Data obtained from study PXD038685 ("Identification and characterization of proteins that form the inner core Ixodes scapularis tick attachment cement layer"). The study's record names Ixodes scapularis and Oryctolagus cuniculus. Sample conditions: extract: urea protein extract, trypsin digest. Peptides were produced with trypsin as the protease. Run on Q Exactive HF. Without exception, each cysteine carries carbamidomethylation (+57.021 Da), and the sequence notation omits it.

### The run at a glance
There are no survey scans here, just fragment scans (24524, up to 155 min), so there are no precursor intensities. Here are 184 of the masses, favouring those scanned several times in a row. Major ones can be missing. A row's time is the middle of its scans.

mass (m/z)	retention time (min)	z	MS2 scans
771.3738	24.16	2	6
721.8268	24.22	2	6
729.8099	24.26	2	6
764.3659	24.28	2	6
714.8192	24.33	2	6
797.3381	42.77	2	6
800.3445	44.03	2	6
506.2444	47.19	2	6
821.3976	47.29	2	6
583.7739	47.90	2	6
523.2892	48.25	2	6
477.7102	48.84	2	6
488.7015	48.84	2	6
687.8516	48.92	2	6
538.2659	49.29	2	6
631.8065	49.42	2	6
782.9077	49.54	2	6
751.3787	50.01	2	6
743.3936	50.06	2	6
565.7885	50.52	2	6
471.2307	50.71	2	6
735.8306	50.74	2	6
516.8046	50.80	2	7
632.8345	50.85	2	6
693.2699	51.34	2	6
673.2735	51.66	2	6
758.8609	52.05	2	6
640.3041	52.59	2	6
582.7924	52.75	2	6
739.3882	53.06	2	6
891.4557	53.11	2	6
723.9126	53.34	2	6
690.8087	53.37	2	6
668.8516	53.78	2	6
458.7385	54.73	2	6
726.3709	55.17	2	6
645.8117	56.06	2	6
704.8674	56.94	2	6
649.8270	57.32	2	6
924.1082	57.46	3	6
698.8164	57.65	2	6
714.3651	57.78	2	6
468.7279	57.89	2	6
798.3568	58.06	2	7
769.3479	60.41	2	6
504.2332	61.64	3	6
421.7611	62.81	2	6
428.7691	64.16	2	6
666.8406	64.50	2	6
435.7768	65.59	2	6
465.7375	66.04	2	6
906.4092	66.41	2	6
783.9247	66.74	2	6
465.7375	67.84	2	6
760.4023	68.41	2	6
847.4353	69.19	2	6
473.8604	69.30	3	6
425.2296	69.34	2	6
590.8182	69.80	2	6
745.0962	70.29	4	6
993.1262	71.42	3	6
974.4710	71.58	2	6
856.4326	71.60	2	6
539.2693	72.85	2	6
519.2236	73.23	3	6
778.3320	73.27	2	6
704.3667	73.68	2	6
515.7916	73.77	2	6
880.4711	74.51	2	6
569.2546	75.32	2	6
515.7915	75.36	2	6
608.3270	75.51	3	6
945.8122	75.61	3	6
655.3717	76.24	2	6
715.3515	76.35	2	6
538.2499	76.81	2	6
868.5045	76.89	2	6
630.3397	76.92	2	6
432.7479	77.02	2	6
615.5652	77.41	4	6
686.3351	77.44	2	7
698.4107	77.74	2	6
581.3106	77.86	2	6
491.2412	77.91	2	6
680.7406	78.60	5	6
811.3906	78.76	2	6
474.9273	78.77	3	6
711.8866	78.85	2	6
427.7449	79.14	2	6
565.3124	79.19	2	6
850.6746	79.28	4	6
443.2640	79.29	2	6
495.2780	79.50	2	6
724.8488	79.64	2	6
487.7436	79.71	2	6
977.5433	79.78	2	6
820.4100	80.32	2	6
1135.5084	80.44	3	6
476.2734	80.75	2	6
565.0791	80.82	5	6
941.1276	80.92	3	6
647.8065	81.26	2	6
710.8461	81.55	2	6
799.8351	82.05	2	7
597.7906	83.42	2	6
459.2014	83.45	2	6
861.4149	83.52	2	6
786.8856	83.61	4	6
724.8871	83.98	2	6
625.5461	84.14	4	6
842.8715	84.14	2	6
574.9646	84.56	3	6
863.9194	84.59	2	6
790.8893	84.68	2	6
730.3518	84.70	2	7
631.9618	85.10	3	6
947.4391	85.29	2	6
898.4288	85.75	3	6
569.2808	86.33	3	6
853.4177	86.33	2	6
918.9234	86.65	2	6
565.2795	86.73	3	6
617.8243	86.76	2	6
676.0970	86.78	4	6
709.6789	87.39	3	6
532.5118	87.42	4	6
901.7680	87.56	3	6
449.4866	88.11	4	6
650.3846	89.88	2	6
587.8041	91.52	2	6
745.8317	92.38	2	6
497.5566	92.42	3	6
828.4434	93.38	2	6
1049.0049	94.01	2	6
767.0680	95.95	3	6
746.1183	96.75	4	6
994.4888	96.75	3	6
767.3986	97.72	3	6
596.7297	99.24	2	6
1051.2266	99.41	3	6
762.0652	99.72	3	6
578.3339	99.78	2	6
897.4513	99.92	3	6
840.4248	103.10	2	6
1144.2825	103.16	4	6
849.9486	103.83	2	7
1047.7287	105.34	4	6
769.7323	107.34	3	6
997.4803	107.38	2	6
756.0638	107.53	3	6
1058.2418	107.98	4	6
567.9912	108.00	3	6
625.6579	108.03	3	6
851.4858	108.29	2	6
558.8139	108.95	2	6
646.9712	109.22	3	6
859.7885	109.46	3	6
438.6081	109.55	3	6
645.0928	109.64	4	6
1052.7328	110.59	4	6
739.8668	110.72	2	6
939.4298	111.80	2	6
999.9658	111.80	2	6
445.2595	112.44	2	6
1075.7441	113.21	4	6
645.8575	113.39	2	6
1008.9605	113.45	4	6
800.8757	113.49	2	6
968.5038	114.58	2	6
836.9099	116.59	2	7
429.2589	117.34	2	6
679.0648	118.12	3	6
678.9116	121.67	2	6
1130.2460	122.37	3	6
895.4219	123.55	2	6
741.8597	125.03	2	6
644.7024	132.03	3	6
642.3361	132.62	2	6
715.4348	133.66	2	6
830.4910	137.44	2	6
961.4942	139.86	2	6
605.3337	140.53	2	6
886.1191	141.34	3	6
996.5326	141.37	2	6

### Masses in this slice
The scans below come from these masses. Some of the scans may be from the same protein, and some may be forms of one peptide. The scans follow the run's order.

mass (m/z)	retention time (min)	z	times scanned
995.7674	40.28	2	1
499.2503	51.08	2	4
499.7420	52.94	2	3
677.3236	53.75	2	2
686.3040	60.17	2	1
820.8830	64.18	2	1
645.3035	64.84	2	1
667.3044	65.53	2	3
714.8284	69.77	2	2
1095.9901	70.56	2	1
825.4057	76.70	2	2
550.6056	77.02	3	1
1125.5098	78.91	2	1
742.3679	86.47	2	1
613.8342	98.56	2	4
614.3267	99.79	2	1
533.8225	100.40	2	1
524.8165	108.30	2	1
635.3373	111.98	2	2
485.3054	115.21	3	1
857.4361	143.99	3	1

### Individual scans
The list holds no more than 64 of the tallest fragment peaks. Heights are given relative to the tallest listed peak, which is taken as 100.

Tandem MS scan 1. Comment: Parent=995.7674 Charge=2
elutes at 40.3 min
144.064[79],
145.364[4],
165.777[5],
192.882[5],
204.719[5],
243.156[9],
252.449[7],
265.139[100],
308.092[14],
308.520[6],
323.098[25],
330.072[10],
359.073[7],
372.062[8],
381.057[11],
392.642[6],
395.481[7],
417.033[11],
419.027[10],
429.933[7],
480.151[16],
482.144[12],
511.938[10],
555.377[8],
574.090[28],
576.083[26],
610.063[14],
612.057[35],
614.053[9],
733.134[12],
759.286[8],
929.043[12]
Proposed peptide: unidentified

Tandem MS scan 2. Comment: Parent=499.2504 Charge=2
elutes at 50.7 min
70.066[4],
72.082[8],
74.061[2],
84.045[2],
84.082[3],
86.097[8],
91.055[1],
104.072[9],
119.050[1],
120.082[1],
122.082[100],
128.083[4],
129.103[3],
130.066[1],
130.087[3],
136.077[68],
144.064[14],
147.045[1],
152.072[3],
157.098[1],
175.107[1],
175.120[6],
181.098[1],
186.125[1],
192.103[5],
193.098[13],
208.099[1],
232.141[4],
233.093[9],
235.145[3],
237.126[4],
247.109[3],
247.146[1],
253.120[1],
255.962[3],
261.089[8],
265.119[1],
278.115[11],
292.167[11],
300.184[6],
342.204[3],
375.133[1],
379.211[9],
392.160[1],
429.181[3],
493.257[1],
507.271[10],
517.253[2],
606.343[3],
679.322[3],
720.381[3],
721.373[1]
Proposed peptide: YNNVQGFR
Match confidence: 0.99
Ions assigned: 72.082 is Imm-V | 84.045 is Imm-Q-NH3 | 120.082 is Imm-F | 136.077 is Imm-Y | 175.120 is y1 | 261.089 is b2-NH3 | 278.115 is b2 | 375.133 is b3-NH3 | 379.211 is y3 | 392.160 is b3 | 507.271 is y4 | 606.343 is y5 | 720.381 is y6

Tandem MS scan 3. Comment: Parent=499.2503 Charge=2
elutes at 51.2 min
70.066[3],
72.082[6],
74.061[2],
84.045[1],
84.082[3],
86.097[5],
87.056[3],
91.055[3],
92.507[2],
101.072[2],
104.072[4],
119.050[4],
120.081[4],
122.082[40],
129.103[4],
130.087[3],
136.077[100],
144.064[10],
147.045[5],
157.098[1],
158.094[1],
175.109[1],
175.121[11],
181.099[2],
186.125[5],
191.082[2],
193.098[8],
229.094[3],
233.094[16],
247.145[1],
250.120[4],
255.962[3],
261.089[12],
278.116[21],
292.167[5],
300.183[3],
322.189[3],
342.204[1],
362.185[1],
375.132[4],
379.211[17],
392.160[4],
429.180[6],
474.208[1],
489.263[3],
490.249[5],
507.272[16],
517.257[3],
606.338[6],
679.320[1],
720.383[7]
The same precursor as scan 2. The peaks in common include that scan's b2, b3, y1, y3, y4, y5 and y6.
Proposed peptide: YNNVQGFR
Match confidence: 0.99
Ions assigned: 72.082 is Imm-V | 84.045 is Imm-Q-NH3 | 87.056 is Imm-N | 101.072 is Imm-Q | 120.081 is Imm-F | 136.077 is Imm-Y | 158.094 is y1-NH3 | 175.121 is y1 | 229.094 is internal-NN | 250.120 is a2 | 261.089 is b2-NH3 | 278.116 is b2 | 322.189 is y2 | 362.185 is y3-NH3 | 375.132 is b3-NH3 | 379.211 is y3 | 392.160 is b3 | 474.208 is b4-NH3 | 489.263 is y4-H2O | 490.249 is precursor-H2O 2+ | 507.272 is y4 | 606.338 is y5 | 720.383 is y6

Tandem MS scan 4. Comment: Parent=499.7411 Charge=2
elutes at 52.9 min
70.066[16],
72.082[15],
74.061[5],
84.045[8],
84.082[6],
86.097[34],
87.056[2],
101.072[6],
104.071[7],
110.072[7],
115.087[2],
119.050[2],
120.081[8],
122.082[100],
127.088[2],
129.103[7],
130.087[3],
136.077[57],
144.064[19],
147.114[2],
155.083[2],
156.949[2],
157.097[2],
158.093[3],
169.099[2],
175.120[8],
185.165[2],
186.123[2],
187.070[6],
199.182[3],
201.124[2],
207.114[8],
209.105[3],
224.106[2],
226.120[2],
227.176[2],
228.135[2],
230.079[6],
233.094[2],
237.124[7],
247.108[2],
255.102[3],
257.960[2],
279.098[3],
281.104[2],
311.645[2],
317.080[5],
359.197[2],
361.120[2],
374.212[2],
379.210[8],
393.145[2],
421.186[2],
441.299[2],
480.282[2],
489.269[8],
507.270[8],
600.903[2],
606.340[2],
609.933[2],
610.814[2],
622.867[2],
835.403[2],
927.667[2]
Relative to scan 2, the neutral mass is about 0.98 Da heavier. Recurring here: scan 2's y1, y3, y4 and y5. Moved by the same mass: scan 2's b2 to 279.098, b3 to 393.145.
Proposed peptide: YN[Deamidated]NVQGFR
Match confidence: 0.80
Ions assigned: 72.082 is Imm-V | 84.045 is Imm-Q-NH3 | 87.056 is Imm-N | 101.072 is Imm-Q | 120.081 is Imm-F | 136.077 is Imm-Y | 158.093 is y1-NH3 | 175.120 is y1 | 279.098 is b2 | 379.210 is y3 | 393.145 is b3 | 507.270 is y4 | 606.340 is y5 | 835.403 is y7

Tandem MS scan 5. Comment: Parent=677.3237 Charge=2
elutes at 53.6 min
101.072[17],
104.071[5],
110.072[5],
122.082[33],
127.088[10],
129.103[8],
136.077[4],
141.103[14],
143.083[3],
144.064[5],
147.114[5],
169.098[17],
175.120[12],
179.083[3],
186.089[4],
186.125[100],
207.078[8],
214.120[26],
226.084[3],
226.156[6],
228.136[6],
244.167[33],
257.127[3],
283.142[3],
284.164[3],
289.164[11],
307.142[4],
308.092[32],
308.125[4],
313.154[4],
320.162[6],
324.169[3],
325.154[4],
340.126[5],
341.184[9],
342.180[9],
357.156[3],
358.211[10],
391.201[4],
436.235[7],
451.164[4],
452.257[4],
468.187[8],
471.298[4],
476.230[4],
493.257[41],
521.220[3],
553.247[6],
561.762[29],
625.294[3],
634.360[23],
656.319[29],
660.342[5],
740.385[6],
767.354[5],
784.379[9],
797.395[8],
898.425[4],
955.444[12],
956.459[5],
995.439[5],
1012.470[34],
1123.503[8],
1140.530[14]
Proposed peptide: NVQGGNQYGFNR
Match confidence: 0.99
Ions assigned: 101.072 is Imm-Q | 136.077 is Imm-Y | 175.120 is y1 | 186.089 is internal-QG | 186.125 is a2 | 214.120 is b2 | 228.136 is internal-VQ | 289.164 is y2 | 324.169 is b3-H2O | 325.154 is b3-NH3 | 342.180 is b3 | 357.156 is internal-QGGN | 436.235 is y3 | 476.230 is y4-NH3 | 493.257 is y4 | 553.247 is b6-NH3 | 656.319 is y5 | 767.354 is y6-NH3 | 784.379 is y6 | 898.425 is y7 | 955.444 is y8 | 995.439 is y9-NH3 | 1012.470 is y9 | 1123.503 is y10-NH3 | 1140.530 is y10

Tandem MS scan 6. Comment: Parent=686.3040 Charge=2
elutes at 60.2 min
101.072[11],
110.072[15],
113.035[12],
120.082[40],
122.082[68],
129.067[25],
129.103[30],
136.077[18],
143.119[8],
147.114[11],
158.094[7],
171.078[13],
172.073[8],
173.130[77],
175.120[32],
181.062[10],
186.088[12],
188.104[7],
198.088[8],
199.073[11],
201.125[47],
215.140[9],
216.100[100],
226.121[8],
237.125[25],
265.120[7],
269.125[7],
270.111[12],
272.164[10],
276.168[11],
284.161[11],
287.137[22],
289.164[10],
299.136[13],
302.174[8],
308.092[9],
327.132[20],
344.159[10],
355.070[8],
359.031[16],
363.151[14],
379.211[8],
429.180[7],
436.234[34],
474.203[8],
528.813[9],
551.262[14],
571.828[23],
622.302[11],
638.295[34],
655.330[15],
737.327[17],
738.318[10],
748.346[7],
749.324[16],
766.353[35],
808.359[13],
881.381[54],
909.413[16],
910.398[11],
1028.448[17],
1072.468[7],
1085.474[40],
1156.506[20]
Proposed peptide: TNAGFDQSDFNR
Match confidence: 0.99
Ions assigned: 101.072 is Imm-Q | 120.082 is Imm-F | 129.067 is internal-AG | 158.094 is y1-NH3 | 175.120 is y1 | 186.088 is internal-NA | 188.104 is a2 | 198.088 is b2-H2O | 199.073 is b2-NH3 | 216.100 is b2 | 269.125 is b3-H2O | 270.111 is b3-NH3 | 287.137 is b3 | 289.164 is y2 | 327.132 is b4-NH3 | 344.159 is b4 | 436.234 is y3 | 474.203 is b5-NH3 | 551.262 is y4 | 638.295 is y5 | 748.346 is y6-H2O | 749.324 is y6-NH3 | 766.353 is y6 | 881.381 is y7 | 1028.448 is y8 | 1085.474 is y9 | 1156.506 is y10

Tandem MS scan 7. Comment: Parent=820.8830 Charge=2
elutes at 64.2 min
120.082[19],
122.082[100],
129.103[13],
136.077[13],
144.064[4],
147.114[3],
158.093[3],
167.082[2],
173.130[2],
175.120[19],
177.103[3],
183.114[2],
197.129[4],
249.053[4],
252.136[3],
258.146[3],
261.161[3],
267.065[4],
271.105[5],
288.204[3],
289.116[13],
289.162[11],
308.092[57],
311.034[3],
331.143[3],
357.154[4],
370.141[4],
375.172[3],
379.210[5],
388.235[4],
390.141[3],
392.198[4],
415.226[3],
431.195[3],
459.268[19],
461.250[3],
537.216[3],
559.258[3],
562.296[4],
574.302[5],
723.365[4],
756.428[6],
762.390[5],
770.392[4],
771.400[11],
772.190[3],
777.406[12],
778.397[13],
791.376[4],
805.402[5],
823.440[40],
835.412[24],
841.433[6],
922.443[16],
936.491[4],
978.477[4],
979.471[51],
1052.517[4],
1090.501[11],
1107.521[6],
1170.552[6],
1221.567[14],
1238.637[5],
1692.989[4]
Proposed peptide: GASGFNQGSGGFDAVNR
Match confidence: 0.99
Ions assigned: 120.082 is Imm-F | 158.093 is y1-NH3 | 175.120 is y1 | 289.162 is y2 | 388.235 is y3 | 459.268 is y4 | 574.302 is y5 | 778.397 is y7 | 835.412 is y8 | 922.443 is y9 | 979.471 is y10 | 1090.501 is y11-NH3 | 1107.521 is y11 | 1221.567 is y12

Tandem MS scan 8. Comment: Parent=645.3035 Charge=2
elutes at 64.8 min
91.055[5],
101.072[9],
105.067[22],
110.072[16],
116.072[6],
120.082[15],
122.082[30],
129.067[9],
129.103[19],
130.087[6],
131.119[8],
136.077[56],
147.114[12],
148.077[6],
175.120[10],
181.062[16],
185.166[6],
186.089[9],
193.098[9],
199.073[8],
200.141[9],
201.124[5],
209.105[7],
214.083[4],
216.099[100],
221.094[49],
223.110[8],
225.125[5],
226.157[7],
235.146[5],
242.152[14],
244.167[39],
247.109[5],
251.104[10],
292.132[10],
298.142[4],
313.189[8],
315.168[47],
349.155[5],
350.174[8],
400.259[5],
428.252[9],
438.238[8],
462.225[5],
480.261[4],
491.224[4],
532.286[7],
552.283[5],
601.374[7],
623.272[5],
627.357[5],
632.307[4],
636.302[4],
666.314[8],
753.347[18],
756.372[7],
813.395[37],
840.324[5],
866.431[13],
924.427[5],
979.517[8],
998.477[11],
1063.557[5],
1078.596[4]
Proposed peptide: YGAGQGGFNSGFK
Match confidence: 0.99
Ions assigned: 101.072 is Imm-Q | 120.082 is Imm-F | 129.103 is y1-H2O | 130.087 is y1-NH3 | 136.077 is Imm-Y | 147.114 is y1 | 186.089 is internal-GAG | 193.098 is a2 | 221.094 is b2 | 292.132 is b3 | 349.155 is b4 | 438.238 is y4 | 462.225 is y9-H2O 2+ | 491.224 is y10-NH3 2+ | 552.283 is y5 | 636.302 is precursor-H2O 2+ | 756.372 is y7 | 813.395 is y8 | 924.427 is y9-NH3 | 998.477 is y10

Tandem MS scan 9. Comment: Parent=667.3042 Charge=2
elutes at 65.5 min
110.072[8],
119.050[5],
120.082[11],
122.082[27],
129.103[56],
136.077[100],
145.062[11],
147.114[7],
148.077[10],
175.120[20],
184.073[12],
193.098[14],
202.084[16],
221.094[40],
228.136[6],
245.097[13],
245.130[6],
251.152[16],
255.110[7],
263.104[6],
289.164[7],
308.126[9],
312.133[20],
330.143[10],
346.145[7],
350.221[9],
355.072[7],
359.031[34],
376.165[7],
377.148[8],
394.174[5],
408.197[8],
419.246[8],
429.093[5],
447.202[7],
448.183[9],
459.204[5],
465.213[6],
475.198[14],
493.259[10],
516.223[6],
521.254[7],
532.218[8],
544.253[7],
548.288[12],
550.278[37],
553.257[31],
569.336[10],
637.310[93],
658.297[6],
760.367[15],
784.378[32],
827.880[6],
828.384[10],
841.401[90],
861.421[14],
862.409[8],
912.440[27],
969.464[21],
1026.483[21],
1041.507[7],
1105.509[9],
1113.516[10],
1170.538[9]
Proposed peptide: YGSGGAGFSGGFNR
Match confidence: 0.99
Ions assigned: 120.082 is Imm-F | 136.077 is Imm-Y | 145.062 is internal-GS | 175.120 is y1 | 184.073 is internal-GSG-H2O | 193.098 is a2 | 202.084 is internal-GSG | 221.094 is b2 | 289.164 is y2 | 308.126 is b3 | 376.165 is internal-GGFN | 475.198 is b6-H2O | 493.259 is y4 | 532.218 is b7-H2O | 550.278 is y5 | 637.310 is y6 | 658.297 is precursor-H2O 2+ | 784.378 is y7 | 841.401 is y8 | 912.440 is y9 | 969.464 is y10 | 1026.483 is y11 | 1113.516 is y12 | 1170.538 is y13

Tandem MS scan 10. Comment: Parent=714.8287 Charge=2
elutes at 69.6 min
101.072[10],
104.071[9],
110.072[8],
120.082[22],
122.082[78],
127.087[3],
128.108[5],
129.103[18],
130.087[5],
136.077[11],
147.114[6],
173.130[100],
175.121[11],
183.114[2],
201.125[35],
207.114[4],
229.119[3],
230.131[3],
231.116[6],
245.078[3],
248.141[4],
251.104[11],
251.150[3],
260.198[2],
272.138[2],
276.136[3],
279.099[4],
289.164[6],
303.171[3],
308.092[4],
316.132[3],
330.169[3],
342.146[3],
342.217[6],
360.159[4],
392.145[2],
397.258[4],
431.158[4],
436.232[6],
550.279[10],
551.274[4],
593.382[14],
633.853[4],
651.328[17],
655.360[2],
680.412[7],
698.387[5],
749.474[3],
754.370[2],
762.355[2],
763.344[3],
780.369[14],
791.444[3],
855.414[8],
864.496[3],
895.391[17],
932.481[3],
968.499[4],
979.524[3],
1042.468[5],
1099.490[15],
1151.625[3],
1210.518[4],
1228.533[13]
Proposed peptide: TVEGFDETNFNR
Match confidence: 0.99
Ions assigned: 120.082 is Imm-F | 173.130 is a2 | 175.121 is y1 | 183.114 is b2-H2O | 201.125 is b2 | 229.119 is internal-VE | 245.078 is internal-DE | 272.138 is y2-NH3 | 289.164 is y2 | 330.169 is b3 | 436.232 is y3 | 550.279 is y4 | 651.328 is y5 | 762.355 is y6-H2O | 763.344 is y6-NH3 | 780.369 is y6 | 895.391 is y7 | 1042.468 is y8 | 1099.490 is y9 | 1210.518 is y10-H2O | 1228.533 is y10

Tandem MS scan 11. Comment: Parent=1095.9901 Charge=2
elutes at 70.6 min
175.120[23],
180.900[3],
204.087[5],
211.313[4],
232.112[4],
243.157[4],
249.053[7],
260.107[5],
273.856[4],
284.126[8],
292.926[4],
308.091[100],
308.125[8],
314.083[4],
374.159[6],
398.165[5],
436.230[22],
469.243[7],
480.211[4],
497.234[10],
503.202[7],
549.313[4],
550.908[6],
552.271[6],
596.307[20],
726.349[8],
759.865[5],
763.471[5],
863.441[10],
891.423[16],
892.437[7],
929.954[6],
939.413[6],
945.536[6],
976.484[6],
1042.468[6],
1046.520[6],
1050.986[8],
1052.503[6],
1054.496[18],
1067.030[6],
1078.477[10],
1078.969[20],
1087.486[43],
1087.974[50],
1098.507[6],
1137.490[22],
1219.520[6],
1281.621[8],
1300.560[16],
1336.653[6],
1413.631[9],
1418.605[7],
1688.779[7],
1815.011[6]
Proposed peptide: GRCEQFLYGGCQGGANNFR
Match confidence: 0.90
Ions assigned: 175.120 is y1 | 374.159 is b3 | 436.230 is y3 | 503.202 is b4 | 891.423 is b7 | 1054.496 is b8 | 1087.486 is precursor-NH3 2+ | 1137.490 is y11 | 1300.560 is y12 | 1413.631 is y13 | 1688.779 is y15

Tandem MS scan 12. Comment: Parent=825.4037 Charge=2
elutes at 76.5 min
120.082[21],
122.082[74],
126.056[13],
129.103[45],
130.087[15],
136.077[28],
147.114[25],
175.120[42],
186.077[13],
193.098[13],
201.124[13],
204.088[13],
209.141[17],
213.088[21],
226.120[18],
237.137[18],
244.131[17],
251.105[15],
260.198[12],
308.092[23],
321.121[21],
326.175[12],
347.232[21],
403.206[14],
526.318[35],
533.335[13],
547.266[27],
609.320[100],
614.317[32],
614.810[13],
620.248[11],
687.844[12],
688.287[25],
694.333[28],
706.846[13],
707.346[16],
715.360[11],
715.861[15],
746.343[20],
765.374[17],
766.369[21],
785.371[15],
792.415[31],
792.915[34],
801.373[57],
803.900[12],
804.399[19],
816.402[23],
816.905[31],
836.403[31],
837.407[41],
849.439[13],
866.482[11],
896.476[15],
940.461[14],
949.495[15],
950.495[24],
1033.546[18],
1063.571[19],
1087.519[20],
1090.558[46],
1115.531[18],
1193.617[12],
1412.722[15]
Proposed peptide: GYPDIFRPGGTGPCR
Match confidence: 0.70
Ions assigned: 120.082 is Imm-F | 136.077 is Imm-Y | 175.120 is y1 | 193.098 is a2 | 326.175 is internal-PDI | 609.320 is y11 2+ | 706.846 is y13-NH3 2+ | 707.346 is y13-NH3 2+ iso1 | 715.360 is y13 2+ | 715.861 is y13 2+ iso1 | 801.373 is y8 | 816.402 is precursor-H2O 2+ | 816.905 is precursor-H2O 2+ iso1 | 849.439 is b7 | 1087.519 is y10-NH3
Probably mixed in: LVDKELIAAGFSNNR/2 at m/z 823.95, with 403.206 is y3 | 694.333 is y6 | 765.374 is y7 | 836.403 is y8 | 949.495 is y9

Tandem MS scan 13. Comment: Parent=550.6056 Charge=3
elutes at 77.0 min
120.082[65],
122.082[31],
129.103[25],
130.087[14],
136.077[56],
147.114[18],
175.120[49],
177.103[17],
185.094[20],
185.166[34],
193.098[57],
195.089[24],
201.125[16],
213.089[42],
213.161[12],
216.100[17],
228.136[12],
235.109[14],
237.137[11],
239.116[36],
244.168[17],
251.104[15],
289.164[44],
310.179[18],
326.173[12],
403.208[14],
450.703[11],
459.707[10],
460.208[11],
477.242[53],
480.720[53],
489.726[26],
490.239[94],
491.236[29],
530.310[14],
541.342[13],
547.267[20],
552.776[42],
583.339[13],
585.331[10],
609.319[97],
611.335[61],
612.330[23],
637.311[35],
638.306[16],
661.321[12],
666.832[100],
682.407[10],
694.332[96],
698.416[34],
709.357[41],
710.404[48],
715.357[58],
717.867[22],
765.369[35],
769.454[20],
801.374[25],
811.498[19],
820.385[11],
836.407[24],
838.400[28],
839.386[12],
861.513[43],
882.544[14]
Proposed peptide: GYPDIFRPGGTGPCR
Match confidence: 0.90
Ions assigned: 120.082 is Imm-F | 136.077 is Imm-Y | 175.120 is y1 | 193.098 is a2 | 216.100 is internal-GGT | 326.173 is internal-PDI | 477.242 is y13 3+ | 552.776 is y10 2+ | 609.319 is y11 2+ | 666.832 is y12 2+ | 715.357 is y13 2+ | 801.374 is y8
Probably mixed in: LVDKELIAAGFSNNR/3 at m/z 549.64, with 213.161 is b2 | 289.164 is y2 | 403.208 is y3 | 490.239 is y4 | 585.331 is b5 | 637.311 is y5 | 694.332 is y6 | 698.416 is b6 | 765.369 is y7 | 811.498 is b7 | 836.407 is y8

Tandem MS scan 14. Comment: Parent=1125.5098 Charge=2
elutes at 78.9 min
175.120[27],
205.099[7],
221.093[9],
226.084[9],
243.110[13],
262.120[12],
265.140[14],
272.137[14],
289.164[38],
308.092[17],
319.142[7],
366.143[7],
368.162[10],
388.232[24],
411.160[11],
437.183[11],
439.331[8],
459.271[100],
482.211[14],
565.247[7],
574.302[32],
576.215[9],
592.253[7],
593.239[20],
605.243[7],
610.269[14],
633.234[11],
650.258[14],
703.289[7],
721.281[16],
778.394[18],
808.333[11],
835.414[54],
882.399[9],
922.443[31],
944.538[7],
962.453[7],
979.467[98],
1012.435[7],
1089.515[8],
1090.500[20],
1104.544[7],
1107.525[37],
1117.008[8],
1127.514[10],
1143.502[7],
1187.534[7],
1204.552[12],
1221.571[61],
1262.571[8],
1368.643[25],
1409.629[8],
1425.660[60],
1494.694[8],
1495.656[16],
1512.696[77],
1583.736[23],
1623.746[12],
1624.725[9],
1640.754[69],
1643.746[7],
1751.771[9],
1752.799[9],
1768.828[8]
Relative to scan 7, this peptide measures about 609.25 Da heavier. Recurring here: that scan's y4, y5, y7, y8, y9, y10, y11 and y12.
Proposed peptide: YGFNQGASGFNQGSGGFDAVNR
Match confidence: 0.99
Ions assigned: 175.120 is y1 | 205.099 is internal-GF | 221.093 is b2 | 243.110 is internal-NQ | 262.120 is internal-FN | 272.137 is y2-NH3 | 289.164 is y2 | 319.142 is internal-GFN | 368.162 is b3 | 388.232 is y3 | 459.271 is y4 | 482.211 is b4 | 574.302 is y5 | 592.253 is b5-H2O | 593.239 is b5-NH3 | 610.269 is b5 | 650.258 is b6-NH3 | 778.394 is y7 | 808.333 is b8-NH3 | 835.414 is y8 | 922.443 is y9 | 962.453 is y10-NH3 | 979.467 is y10 | 1012.435 is b10-NH3 | 1089.515 is y11-H2O | 1090.500 is y11-NH3 | 1107.525 is y11 | 1117.008 is precursor-NH3 2+ | 1143.502 is b11 | 1204.552 is y12-NH3 | 1221.571 is y12 | 1368.643 is y13 | 1425.660 is y14 | 1494.694 is y15-H2O | 1495.656 is y15-NH3 | 1512.696 is y15 | 1583.736 is y16 | 1623.746 is y17-NH3 | 1640.754 is y17 | 1751.771 is y18-NH3 | 1768.828 is y18

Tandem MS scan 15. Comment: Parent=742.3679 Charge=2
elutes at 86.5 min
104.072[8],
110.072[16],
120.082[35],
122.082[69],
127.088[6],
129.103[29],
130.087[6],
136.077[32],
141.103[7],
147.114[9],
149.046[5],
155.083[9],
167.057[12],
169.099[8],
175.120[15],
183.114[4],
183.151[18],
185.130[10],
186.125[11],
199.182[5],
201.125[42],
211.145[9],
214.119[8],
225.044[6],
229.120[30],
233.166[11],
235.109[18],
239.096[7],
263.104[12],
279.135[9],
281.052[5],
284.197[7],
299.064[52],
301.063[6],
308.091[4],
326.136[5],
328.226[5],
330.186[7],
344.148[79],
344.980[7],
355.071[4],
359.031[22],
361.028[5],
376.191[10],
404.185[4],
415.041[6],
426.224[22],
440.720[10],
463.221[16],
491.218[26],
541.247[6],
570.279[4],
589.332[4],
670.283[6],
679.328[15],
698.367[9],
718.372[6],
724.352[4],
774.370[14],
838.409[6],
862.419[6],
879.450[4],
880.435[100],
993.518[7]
Proposed peptide: DIDFIPIEDHNR
Match confidence: 0.99
Ions assigned: 110.072 is Imm-H | 120.082 is Imm-F | 175.120 is y1 | 183.151 is internal-IP-CO | 201.125 is a2 | 211.145 is internal-IP | 229.120 is b2 | 235.109 is internal-DF-CO | 263.104 is internal-DF | 326.136 is b3-H2O | 344.148 is b3 | 376.191 is internal-IDF | 426.224 is y3 | 440.720 is y7 2+ | 463.221 is a4 | 491.218 is b4 | 541.247 is y4 | 862.419 is y7-H2O | 880.435 is y7 | 993.518 is y8

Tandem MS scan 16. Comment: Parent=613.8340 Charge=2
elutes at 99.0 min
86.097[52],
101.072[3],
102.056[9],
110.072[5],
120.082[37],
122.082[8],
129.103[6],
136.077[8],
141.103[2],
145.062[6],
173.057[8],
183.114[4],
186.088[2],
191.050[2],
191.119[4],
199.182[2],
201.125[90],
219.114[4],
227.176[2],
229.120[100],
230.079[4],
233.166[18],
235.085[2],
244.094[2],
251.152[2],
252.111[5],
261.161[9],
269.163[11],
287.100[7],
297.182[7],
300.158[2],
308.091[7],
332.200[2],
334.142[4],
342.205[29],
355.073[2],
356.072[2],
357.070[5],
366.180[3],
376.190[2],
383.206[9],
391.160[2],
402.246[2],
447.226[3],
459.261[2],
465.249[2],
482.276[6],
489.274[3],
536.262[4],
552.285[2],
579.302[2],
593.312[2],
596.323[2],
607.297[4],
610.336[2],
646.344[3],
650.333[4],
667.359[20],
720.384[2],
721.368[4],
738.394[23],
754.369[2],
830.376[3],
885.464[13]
Proposed peptide: DLLFAGQVNHL
Match confidence: 0.99
Ions assigned: 86.097 is Imm-L/I | 101.072 is Imm-Q | 110.072 is Imm-H | 120.082 is Imm-F | 186.088 is internal-GQ | 191.119 is internal-FA-CO | 199.182 is internal-LL-CO | 201.125 is a2 | 219.114 is internal-FA | 227.176 is internal-LL | 229.120 is b2 | 233.166 is internal-LF-CO | 251.152 is y2-H2O | 252.111 is internal-NH | 261.161 is internal-LF | 269.163 is y2 | 332.200 is internal-LFA | 342.205 is b3 | 366.180 is y3-NH3 | 383.206 is y3 | 465.249 is y4-NH3 | 482.276 is y4 | 489.274 is b4 | 593.312 is y5-NH3 | 610.336 is y5 | 650.333 is y6-NH3 | 667.359 is y6 | 721.368 is y7-NH3 | 738.394 is y7 | 885.464 is y8

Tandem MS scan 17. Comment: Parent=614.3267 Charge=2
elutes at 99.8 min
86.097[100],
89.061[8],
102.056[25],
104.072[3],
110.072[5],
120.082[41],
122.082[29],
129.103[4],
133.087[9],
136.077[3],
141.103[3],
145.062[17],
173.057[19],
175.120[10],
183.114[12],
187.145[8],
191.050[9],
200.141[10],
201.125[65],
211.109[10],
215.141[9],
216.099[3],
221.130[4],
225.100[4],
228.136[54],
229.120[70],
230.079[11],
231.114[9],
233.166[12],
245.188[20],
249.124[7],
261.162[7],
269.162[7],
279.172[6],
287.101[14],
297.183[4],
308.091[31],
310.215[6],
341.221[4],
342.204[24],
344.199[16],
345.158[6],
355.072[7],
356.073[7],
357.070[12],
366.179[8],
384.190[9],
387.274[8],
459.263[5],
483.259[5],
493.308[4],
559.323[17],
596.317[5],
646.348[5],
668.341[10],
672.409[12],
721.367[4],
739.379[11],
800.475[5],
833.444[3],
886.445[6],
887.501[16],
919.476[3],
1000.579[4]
Relative to scan 16, the neutral mass is about 0.99 Da heavier. Shared peaks include scan 16's b2, b3 and y2. Shifted by that mass: that scan's y3 to 384.190, y4 to 483.259, y6 to 668.341, y7 to 739.379, y8 to 886.445.
Proposed peptide: DLLFAGQVN[Deamidated]HL
Match confidence: 0.98
Ions assigned: 86.097 is Imm-L/I | 110.072 is Imm-H | 120.082 is Imm-F | 200.141 is internal-QV-CO | 201.125 is a2 | 211.109 is b2-H2O | 228.136 is internal-QV | 229.120 is b2 | 233.166 is internal-LF-CO | 261.162 is internal-LF | 269.162 is y2 | 342.204 is b3 | 366.179 is y3-H2O | 384.190 is y3 | 483.259 is y4 | 668.341 is y6 | 739.379 is y7 | 886.445 is y8

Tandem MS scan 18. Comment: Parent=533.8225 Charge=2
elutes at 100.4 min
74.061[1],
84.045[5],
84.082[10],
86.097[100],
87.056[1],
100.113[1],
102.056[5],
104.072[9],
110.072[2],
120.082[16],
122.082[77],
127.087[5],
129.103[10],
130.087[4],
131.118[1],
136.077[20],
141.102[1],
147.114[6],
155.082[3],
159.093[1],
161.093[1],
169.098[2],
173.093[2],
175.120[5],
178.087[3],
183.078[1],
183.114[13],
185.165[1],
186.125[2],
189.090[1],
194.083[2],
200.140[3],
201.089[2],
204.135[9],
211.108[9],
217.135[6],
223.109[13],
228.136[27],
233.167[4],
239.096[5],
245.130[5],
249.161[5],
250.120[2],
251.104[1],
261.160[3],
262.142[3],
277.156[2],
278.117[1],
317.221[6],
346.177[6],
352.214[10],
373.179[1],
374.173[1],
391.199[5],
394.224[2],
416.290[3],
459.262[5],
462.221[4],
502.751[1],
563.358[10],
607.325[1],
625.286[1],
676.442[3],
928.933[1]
Proposed peptide: LNYIFVIGK
Match confidence: 0.99
Ions assigned: 84.082 is Imm-K-NH3 | 86.097 is Imm-L/I | 87.056 is Imm-N | 120.082 is Imm-F | 129.103 is y1-H2O | 130.087 is y1-NH3 | 136.077 is Imm-Y | 147.114 is y1 | 186.125 is y2-H2O | 200.140 is a2 | 204.135 is y2 | 211.108 is b2-NH3 | 228.136 is b2 | 233.167 is internal-IF-CO | 249.161 is internal-YI-CO | 250.120 is internal-NY-CO | 261.160 is internal-IF | 277.156 is internal-YI | 278.117 is internal-NY | 317.221 is y3 | 374.173 is b3-NH3 | 391.199 is b3 | 416.290 is y4 | 563.358 is y5 | 676.442 is y6

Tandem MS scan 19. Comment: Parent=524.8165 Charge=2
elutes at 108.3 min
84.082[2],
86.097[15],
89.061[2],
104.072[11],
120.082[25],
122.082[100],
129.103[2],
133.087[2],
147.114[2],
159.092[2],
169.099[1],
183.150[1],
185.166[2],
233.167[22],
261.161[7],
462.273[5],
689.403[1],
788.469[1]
Proposed peptide: FLVNLPAFK
Match confidence: 0.99
Ions assigned: 84.082 is Imm-K-NH3 | 86.097 is Imm-L/I | 120.082 is Imm-F | 129.103 is y1-H2O | 147.114 is y1 | 233.167 is a2 | 261.161 is b2 | 462.273 is y4 | 689.403 is y6 | 788.469 is y7

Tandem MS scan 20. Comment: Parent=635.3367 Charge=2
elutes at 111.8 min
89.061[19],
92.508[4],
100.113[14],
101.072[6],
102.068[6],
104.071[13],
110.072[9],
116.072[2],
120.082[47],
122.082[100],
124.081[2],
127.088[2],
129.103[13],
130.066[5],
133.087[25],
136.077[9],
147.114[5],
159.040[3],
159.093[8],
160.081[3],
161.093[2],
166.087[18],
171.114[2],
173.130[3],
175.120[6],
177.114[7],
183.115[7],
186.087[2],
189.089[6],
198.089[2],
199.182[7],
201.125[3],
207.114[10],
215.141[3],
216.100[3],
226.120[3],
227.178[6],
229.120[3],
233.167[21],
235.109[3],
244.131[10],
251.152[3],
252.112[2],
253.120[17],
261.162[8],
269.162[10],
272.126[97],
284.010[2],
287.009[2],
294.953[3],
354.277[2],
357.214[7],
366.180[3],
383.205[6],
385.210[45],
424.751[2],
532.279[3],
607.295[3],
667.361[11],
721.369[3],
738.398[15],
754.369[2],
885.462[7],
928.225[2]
Relative to scan 16, the neutral mass is about 43.01 Da heavier. Recurring here: scan 16's y2, y3, y6, y7 and y8. Moved by the same mass: scan 16's b2 to 272.126, b3 to 385.210, b4 to 532.279.
Proposed peptide: [Carbamyl]-DLLFAGQVNHL
Match confidence: 0.90
Ions assigned: 101.072 is Imm-Q | 110.072 is Imm-H | 120.082 is Imm-F | 159.040 is b1 | 186.087 is internal-GQ | 199.182 is internal-LL-CO | 227.178 is internal-LL | 233.167 is internal-LF-CO | 244.131 is a2 | 251.152 is y2-H2O | 252.112 is internal-NH | 261.162 is internal-LF | 269.162 is y2 | 272.126 is b2 | 357.214 is a3 | 366.180 is y3-NH3 | 383.205 is y3 | 385.210 is b3 | 532.279 is b4 | 667.361 is y6 | 721.369 is y7-NH3 | 738.398 is y7 | 885.462 is y8

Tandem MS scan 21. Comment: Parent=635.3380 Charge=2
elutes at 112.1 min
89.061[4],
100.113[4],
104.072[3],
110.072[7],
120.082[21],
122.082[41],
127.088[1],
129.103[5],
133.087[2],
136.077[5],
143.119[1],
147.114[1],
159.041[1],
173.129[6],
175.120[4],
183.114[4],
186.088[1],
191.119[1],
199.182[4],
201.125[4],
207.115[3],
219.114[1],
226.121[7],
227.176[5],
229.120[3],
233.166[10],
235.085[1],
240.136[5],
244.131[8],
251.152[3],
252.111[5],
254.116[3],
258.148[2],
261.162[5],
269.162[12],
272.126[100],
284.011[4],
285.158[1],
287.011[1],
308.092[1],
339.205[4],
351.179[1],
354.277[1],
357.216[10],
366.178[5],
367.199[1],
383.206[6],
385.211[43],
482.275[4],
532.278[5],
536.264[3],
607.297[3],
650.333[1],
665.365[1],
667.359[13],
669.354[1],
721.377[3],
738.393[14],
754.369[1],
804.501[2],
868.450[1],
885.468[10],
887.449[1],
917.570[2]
The same precursor as scan 20 and at about the same time. Recurring here: that scan's b2, b3, b4, y2, y3, y6, y7 and y8.
Proposed peptide: [Carbamyl]-DLLFAGQVNHL
Match confidence: 0.90
Ions assigned: 110.072 is Imm-H | 120.082 is Imm-F | 159.041 is b1 | 186.088 is internal-GQ | 191.119 is internal-FA-CO | 199.182 is internal-LL-CO | 219.114 is internal-FA | 227.176 is internal-LL | 233.166 is internal-LF-CO | 244.131 is a2 | 251.152 is y2-H2O | 252.111 is internal-NH | 254.116 is b2-H2O | 261.162 is internal-LF | 269.162 is y2 | 272.126 is b2 | 285.158 is internal-GQV | 351.179 is internal-VNH | 357.216 is a3 | 366.178 is y3-NH3 | 367.199 is b3-H2O | 383.206 is y3 | 385.211 is b3 | 482.275 is y4 | 532.278 is b4 | 650.333 is y6-NH3 | 667.359 is y6 | 738.393 is y7 | 885.468 is y8

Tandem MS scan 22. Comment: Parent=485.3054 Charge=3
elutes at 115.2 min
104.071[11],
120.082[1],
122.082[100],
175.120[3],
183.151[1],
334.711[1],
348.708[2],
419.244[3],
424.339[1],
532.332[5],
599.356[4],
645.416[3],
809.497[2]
Proposed peptide: LRESLPLIIMLR
Match confidence: 0.99
Ions assigned: 175.120 is y1 | 348.708 is b6 2+ | 419.244 is y3 | 532.332 is y4 | 599.356 is b5 | 645.416 is y5 | 809.497 is b7

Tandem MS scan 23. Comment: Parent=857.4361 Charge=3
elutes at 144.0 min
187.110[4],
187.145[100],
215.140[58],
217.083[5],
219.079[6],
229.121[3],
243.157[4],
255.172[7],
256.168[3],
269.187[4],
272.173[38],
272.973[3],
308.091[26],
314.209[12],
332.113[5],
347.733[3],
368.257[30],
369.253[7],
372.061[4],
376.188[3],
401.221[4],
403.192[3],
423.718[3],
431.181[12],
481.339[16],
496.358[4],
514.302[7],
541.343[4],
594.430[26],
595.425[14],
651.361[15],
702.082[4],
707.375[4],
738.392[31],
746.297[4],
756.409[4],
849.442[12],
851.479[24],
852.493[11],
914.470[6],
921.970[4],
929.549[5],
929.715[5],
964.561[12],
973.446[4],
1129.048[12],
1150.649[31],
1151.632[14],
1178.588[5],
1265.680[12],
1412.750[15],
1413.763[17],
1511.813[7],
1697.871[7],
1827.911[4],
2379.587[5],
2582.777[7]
Proposed peptide: TIVSEDVEGEVFDWILSHLEPR
Match confidence: 0.99
Ions assigned: 187.110 is internal-VS | 187.145 is a2 | 215.140 is b2 | 217.083 is internal-SE | 229.121 is internal-VE | 272.173 is y2 | 314.209 is b3 | 332.113 is internal-SED | 376.188 is internal-EVF | 401.221 is y3 | 431.181 is internal-VSED | 514.302 is y4 | 651.361 is y5 | 738.392 is y6 | 756.409 is y12 2+ | 849.442 is y14 2+ | 851.479 is y7 | 964.561 is y8 | 1129.048 is y19 2+ | 1150.649 is y9 | 1178.588 is y20 2+ | 1265.680 is y10 | 1412.750 is y11 | 1413.763 is y11 iso1 | 1511.813 is y12 | 1697.871 is y14

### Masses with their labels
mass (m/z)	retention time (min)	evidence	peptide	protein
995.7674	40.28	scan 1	unknown	-
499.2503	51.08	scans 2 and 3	YNNVQGFR	Putative conserved secreted protein (A0A4D5S3K1)
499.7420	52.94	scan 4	YN[Deamidated]NVQGFR (uncertain)	Putative conserved secreted protein (A0A4D5S3K1), if the peptide is right
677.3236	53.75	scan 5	NVQGGNQYGFNR	Putative conserved secreted protein (A0A4D5S3K1)
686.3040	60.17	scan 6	TNAGFDQSDFNR	Putative conserved secreted protein (A0A4D5S3K1)
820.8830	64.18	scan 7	GASGFNQGSGGFDAVNR	Putative conserved secreted protein (A0A4D5S3K1)
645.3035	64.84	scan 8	YGAGQGGFNSGFK	Secreted salivary gland peptide, putative (B7Q6J8)
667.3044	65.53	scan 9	YGSGGAGFSGGFNR	Putative conserved secreted protein (A0A4D5S3K1)
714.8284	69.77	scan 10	TVEGFDETNFNR	Secreted salivary gland peptide, putative (B7Q6J8)
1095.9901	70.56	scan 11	GRCEQFLYGGCQGGANNFR	Trypsin inhibitor, putative (B7Q728)
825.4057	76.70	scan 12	GYPDIFRPGGTGPCR (uncertain)	Trypsin inhibitor, putative (B7Q728), if the peptide is right
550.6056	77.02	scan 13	GYPDIFRPGGTGPCR	Trypsin inhibitor, putative (B7Q728)
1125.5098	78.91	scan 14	YGFNQGASGFNQGSGGFDAVNR	a variant or close relative of Putative conserved secreted protein (A0A4D5S3K1)
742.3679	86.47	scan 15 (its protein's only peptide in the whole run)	DIDFIPIEDHNR	Inosine-5'-monophosphate dehydrogenase (A0A4D5S1K2) (rests on one peptide)
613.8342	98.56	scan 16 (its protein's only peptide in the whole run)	DLLFAGQVNHL	Serpin-4, putative (B7QL36) (rests on one peptide)
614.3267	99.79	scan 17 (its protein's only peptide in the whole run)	DLLFAGQVN[Deamidated]HL	Serpin-4, putative (B7QL36) (rests on one peptide)
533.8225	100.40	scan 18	LNYIFVIGK	RpS4
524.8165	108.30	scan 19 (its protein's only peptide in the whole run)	FLVNLPAFK	Proteasome subunit beta (A0A4D5RPI5) (rests on one peptide)
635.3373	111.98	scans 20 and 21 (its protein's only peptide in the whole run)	[Carbamyl]-DLLFAGQVNHL	Serpin-4, putative (B7QL36) (rests on one peptide)
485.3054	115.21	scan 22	LRESLPLIIMLR	RpS4
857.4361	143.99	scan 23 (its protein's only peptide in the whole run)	TIVSEDVEGEVFDWILSHLEPR	Putative ca2+/calmodulin-dependent protein kinase phosphatase (A0A4D5RKE7) (rests on one peptide)

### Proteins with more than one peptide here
- Scans 2, 3, 5, 6, 7, 9 and 14: 6 peptides of Putative conserved secreted protein (A0A4D5S3K1) or of its close relatives. Scan 4 may belong here too.
- Scans 8 and 10: 2 peptides of Secreted salivary gland peptide, putative (IscW_ISCW021559, B7Q6J8). These scans cover residues 173-197 of its 218 residues.
- Scans 11 and 13: 2 peptides of Trypsin inhibitor, putative (IscW_ISCW011386, B7Q728). These scans cover residues 21-35 and 46-64 of its 87 residues. Scan 12 may belong here too.
- Scans 18 and 22: 2 peptides of Small ribosomal subunit protein eS4 (RpS4, Q4PMB3). These scans cover residues 38-49 and 222-230 of its 262 residues.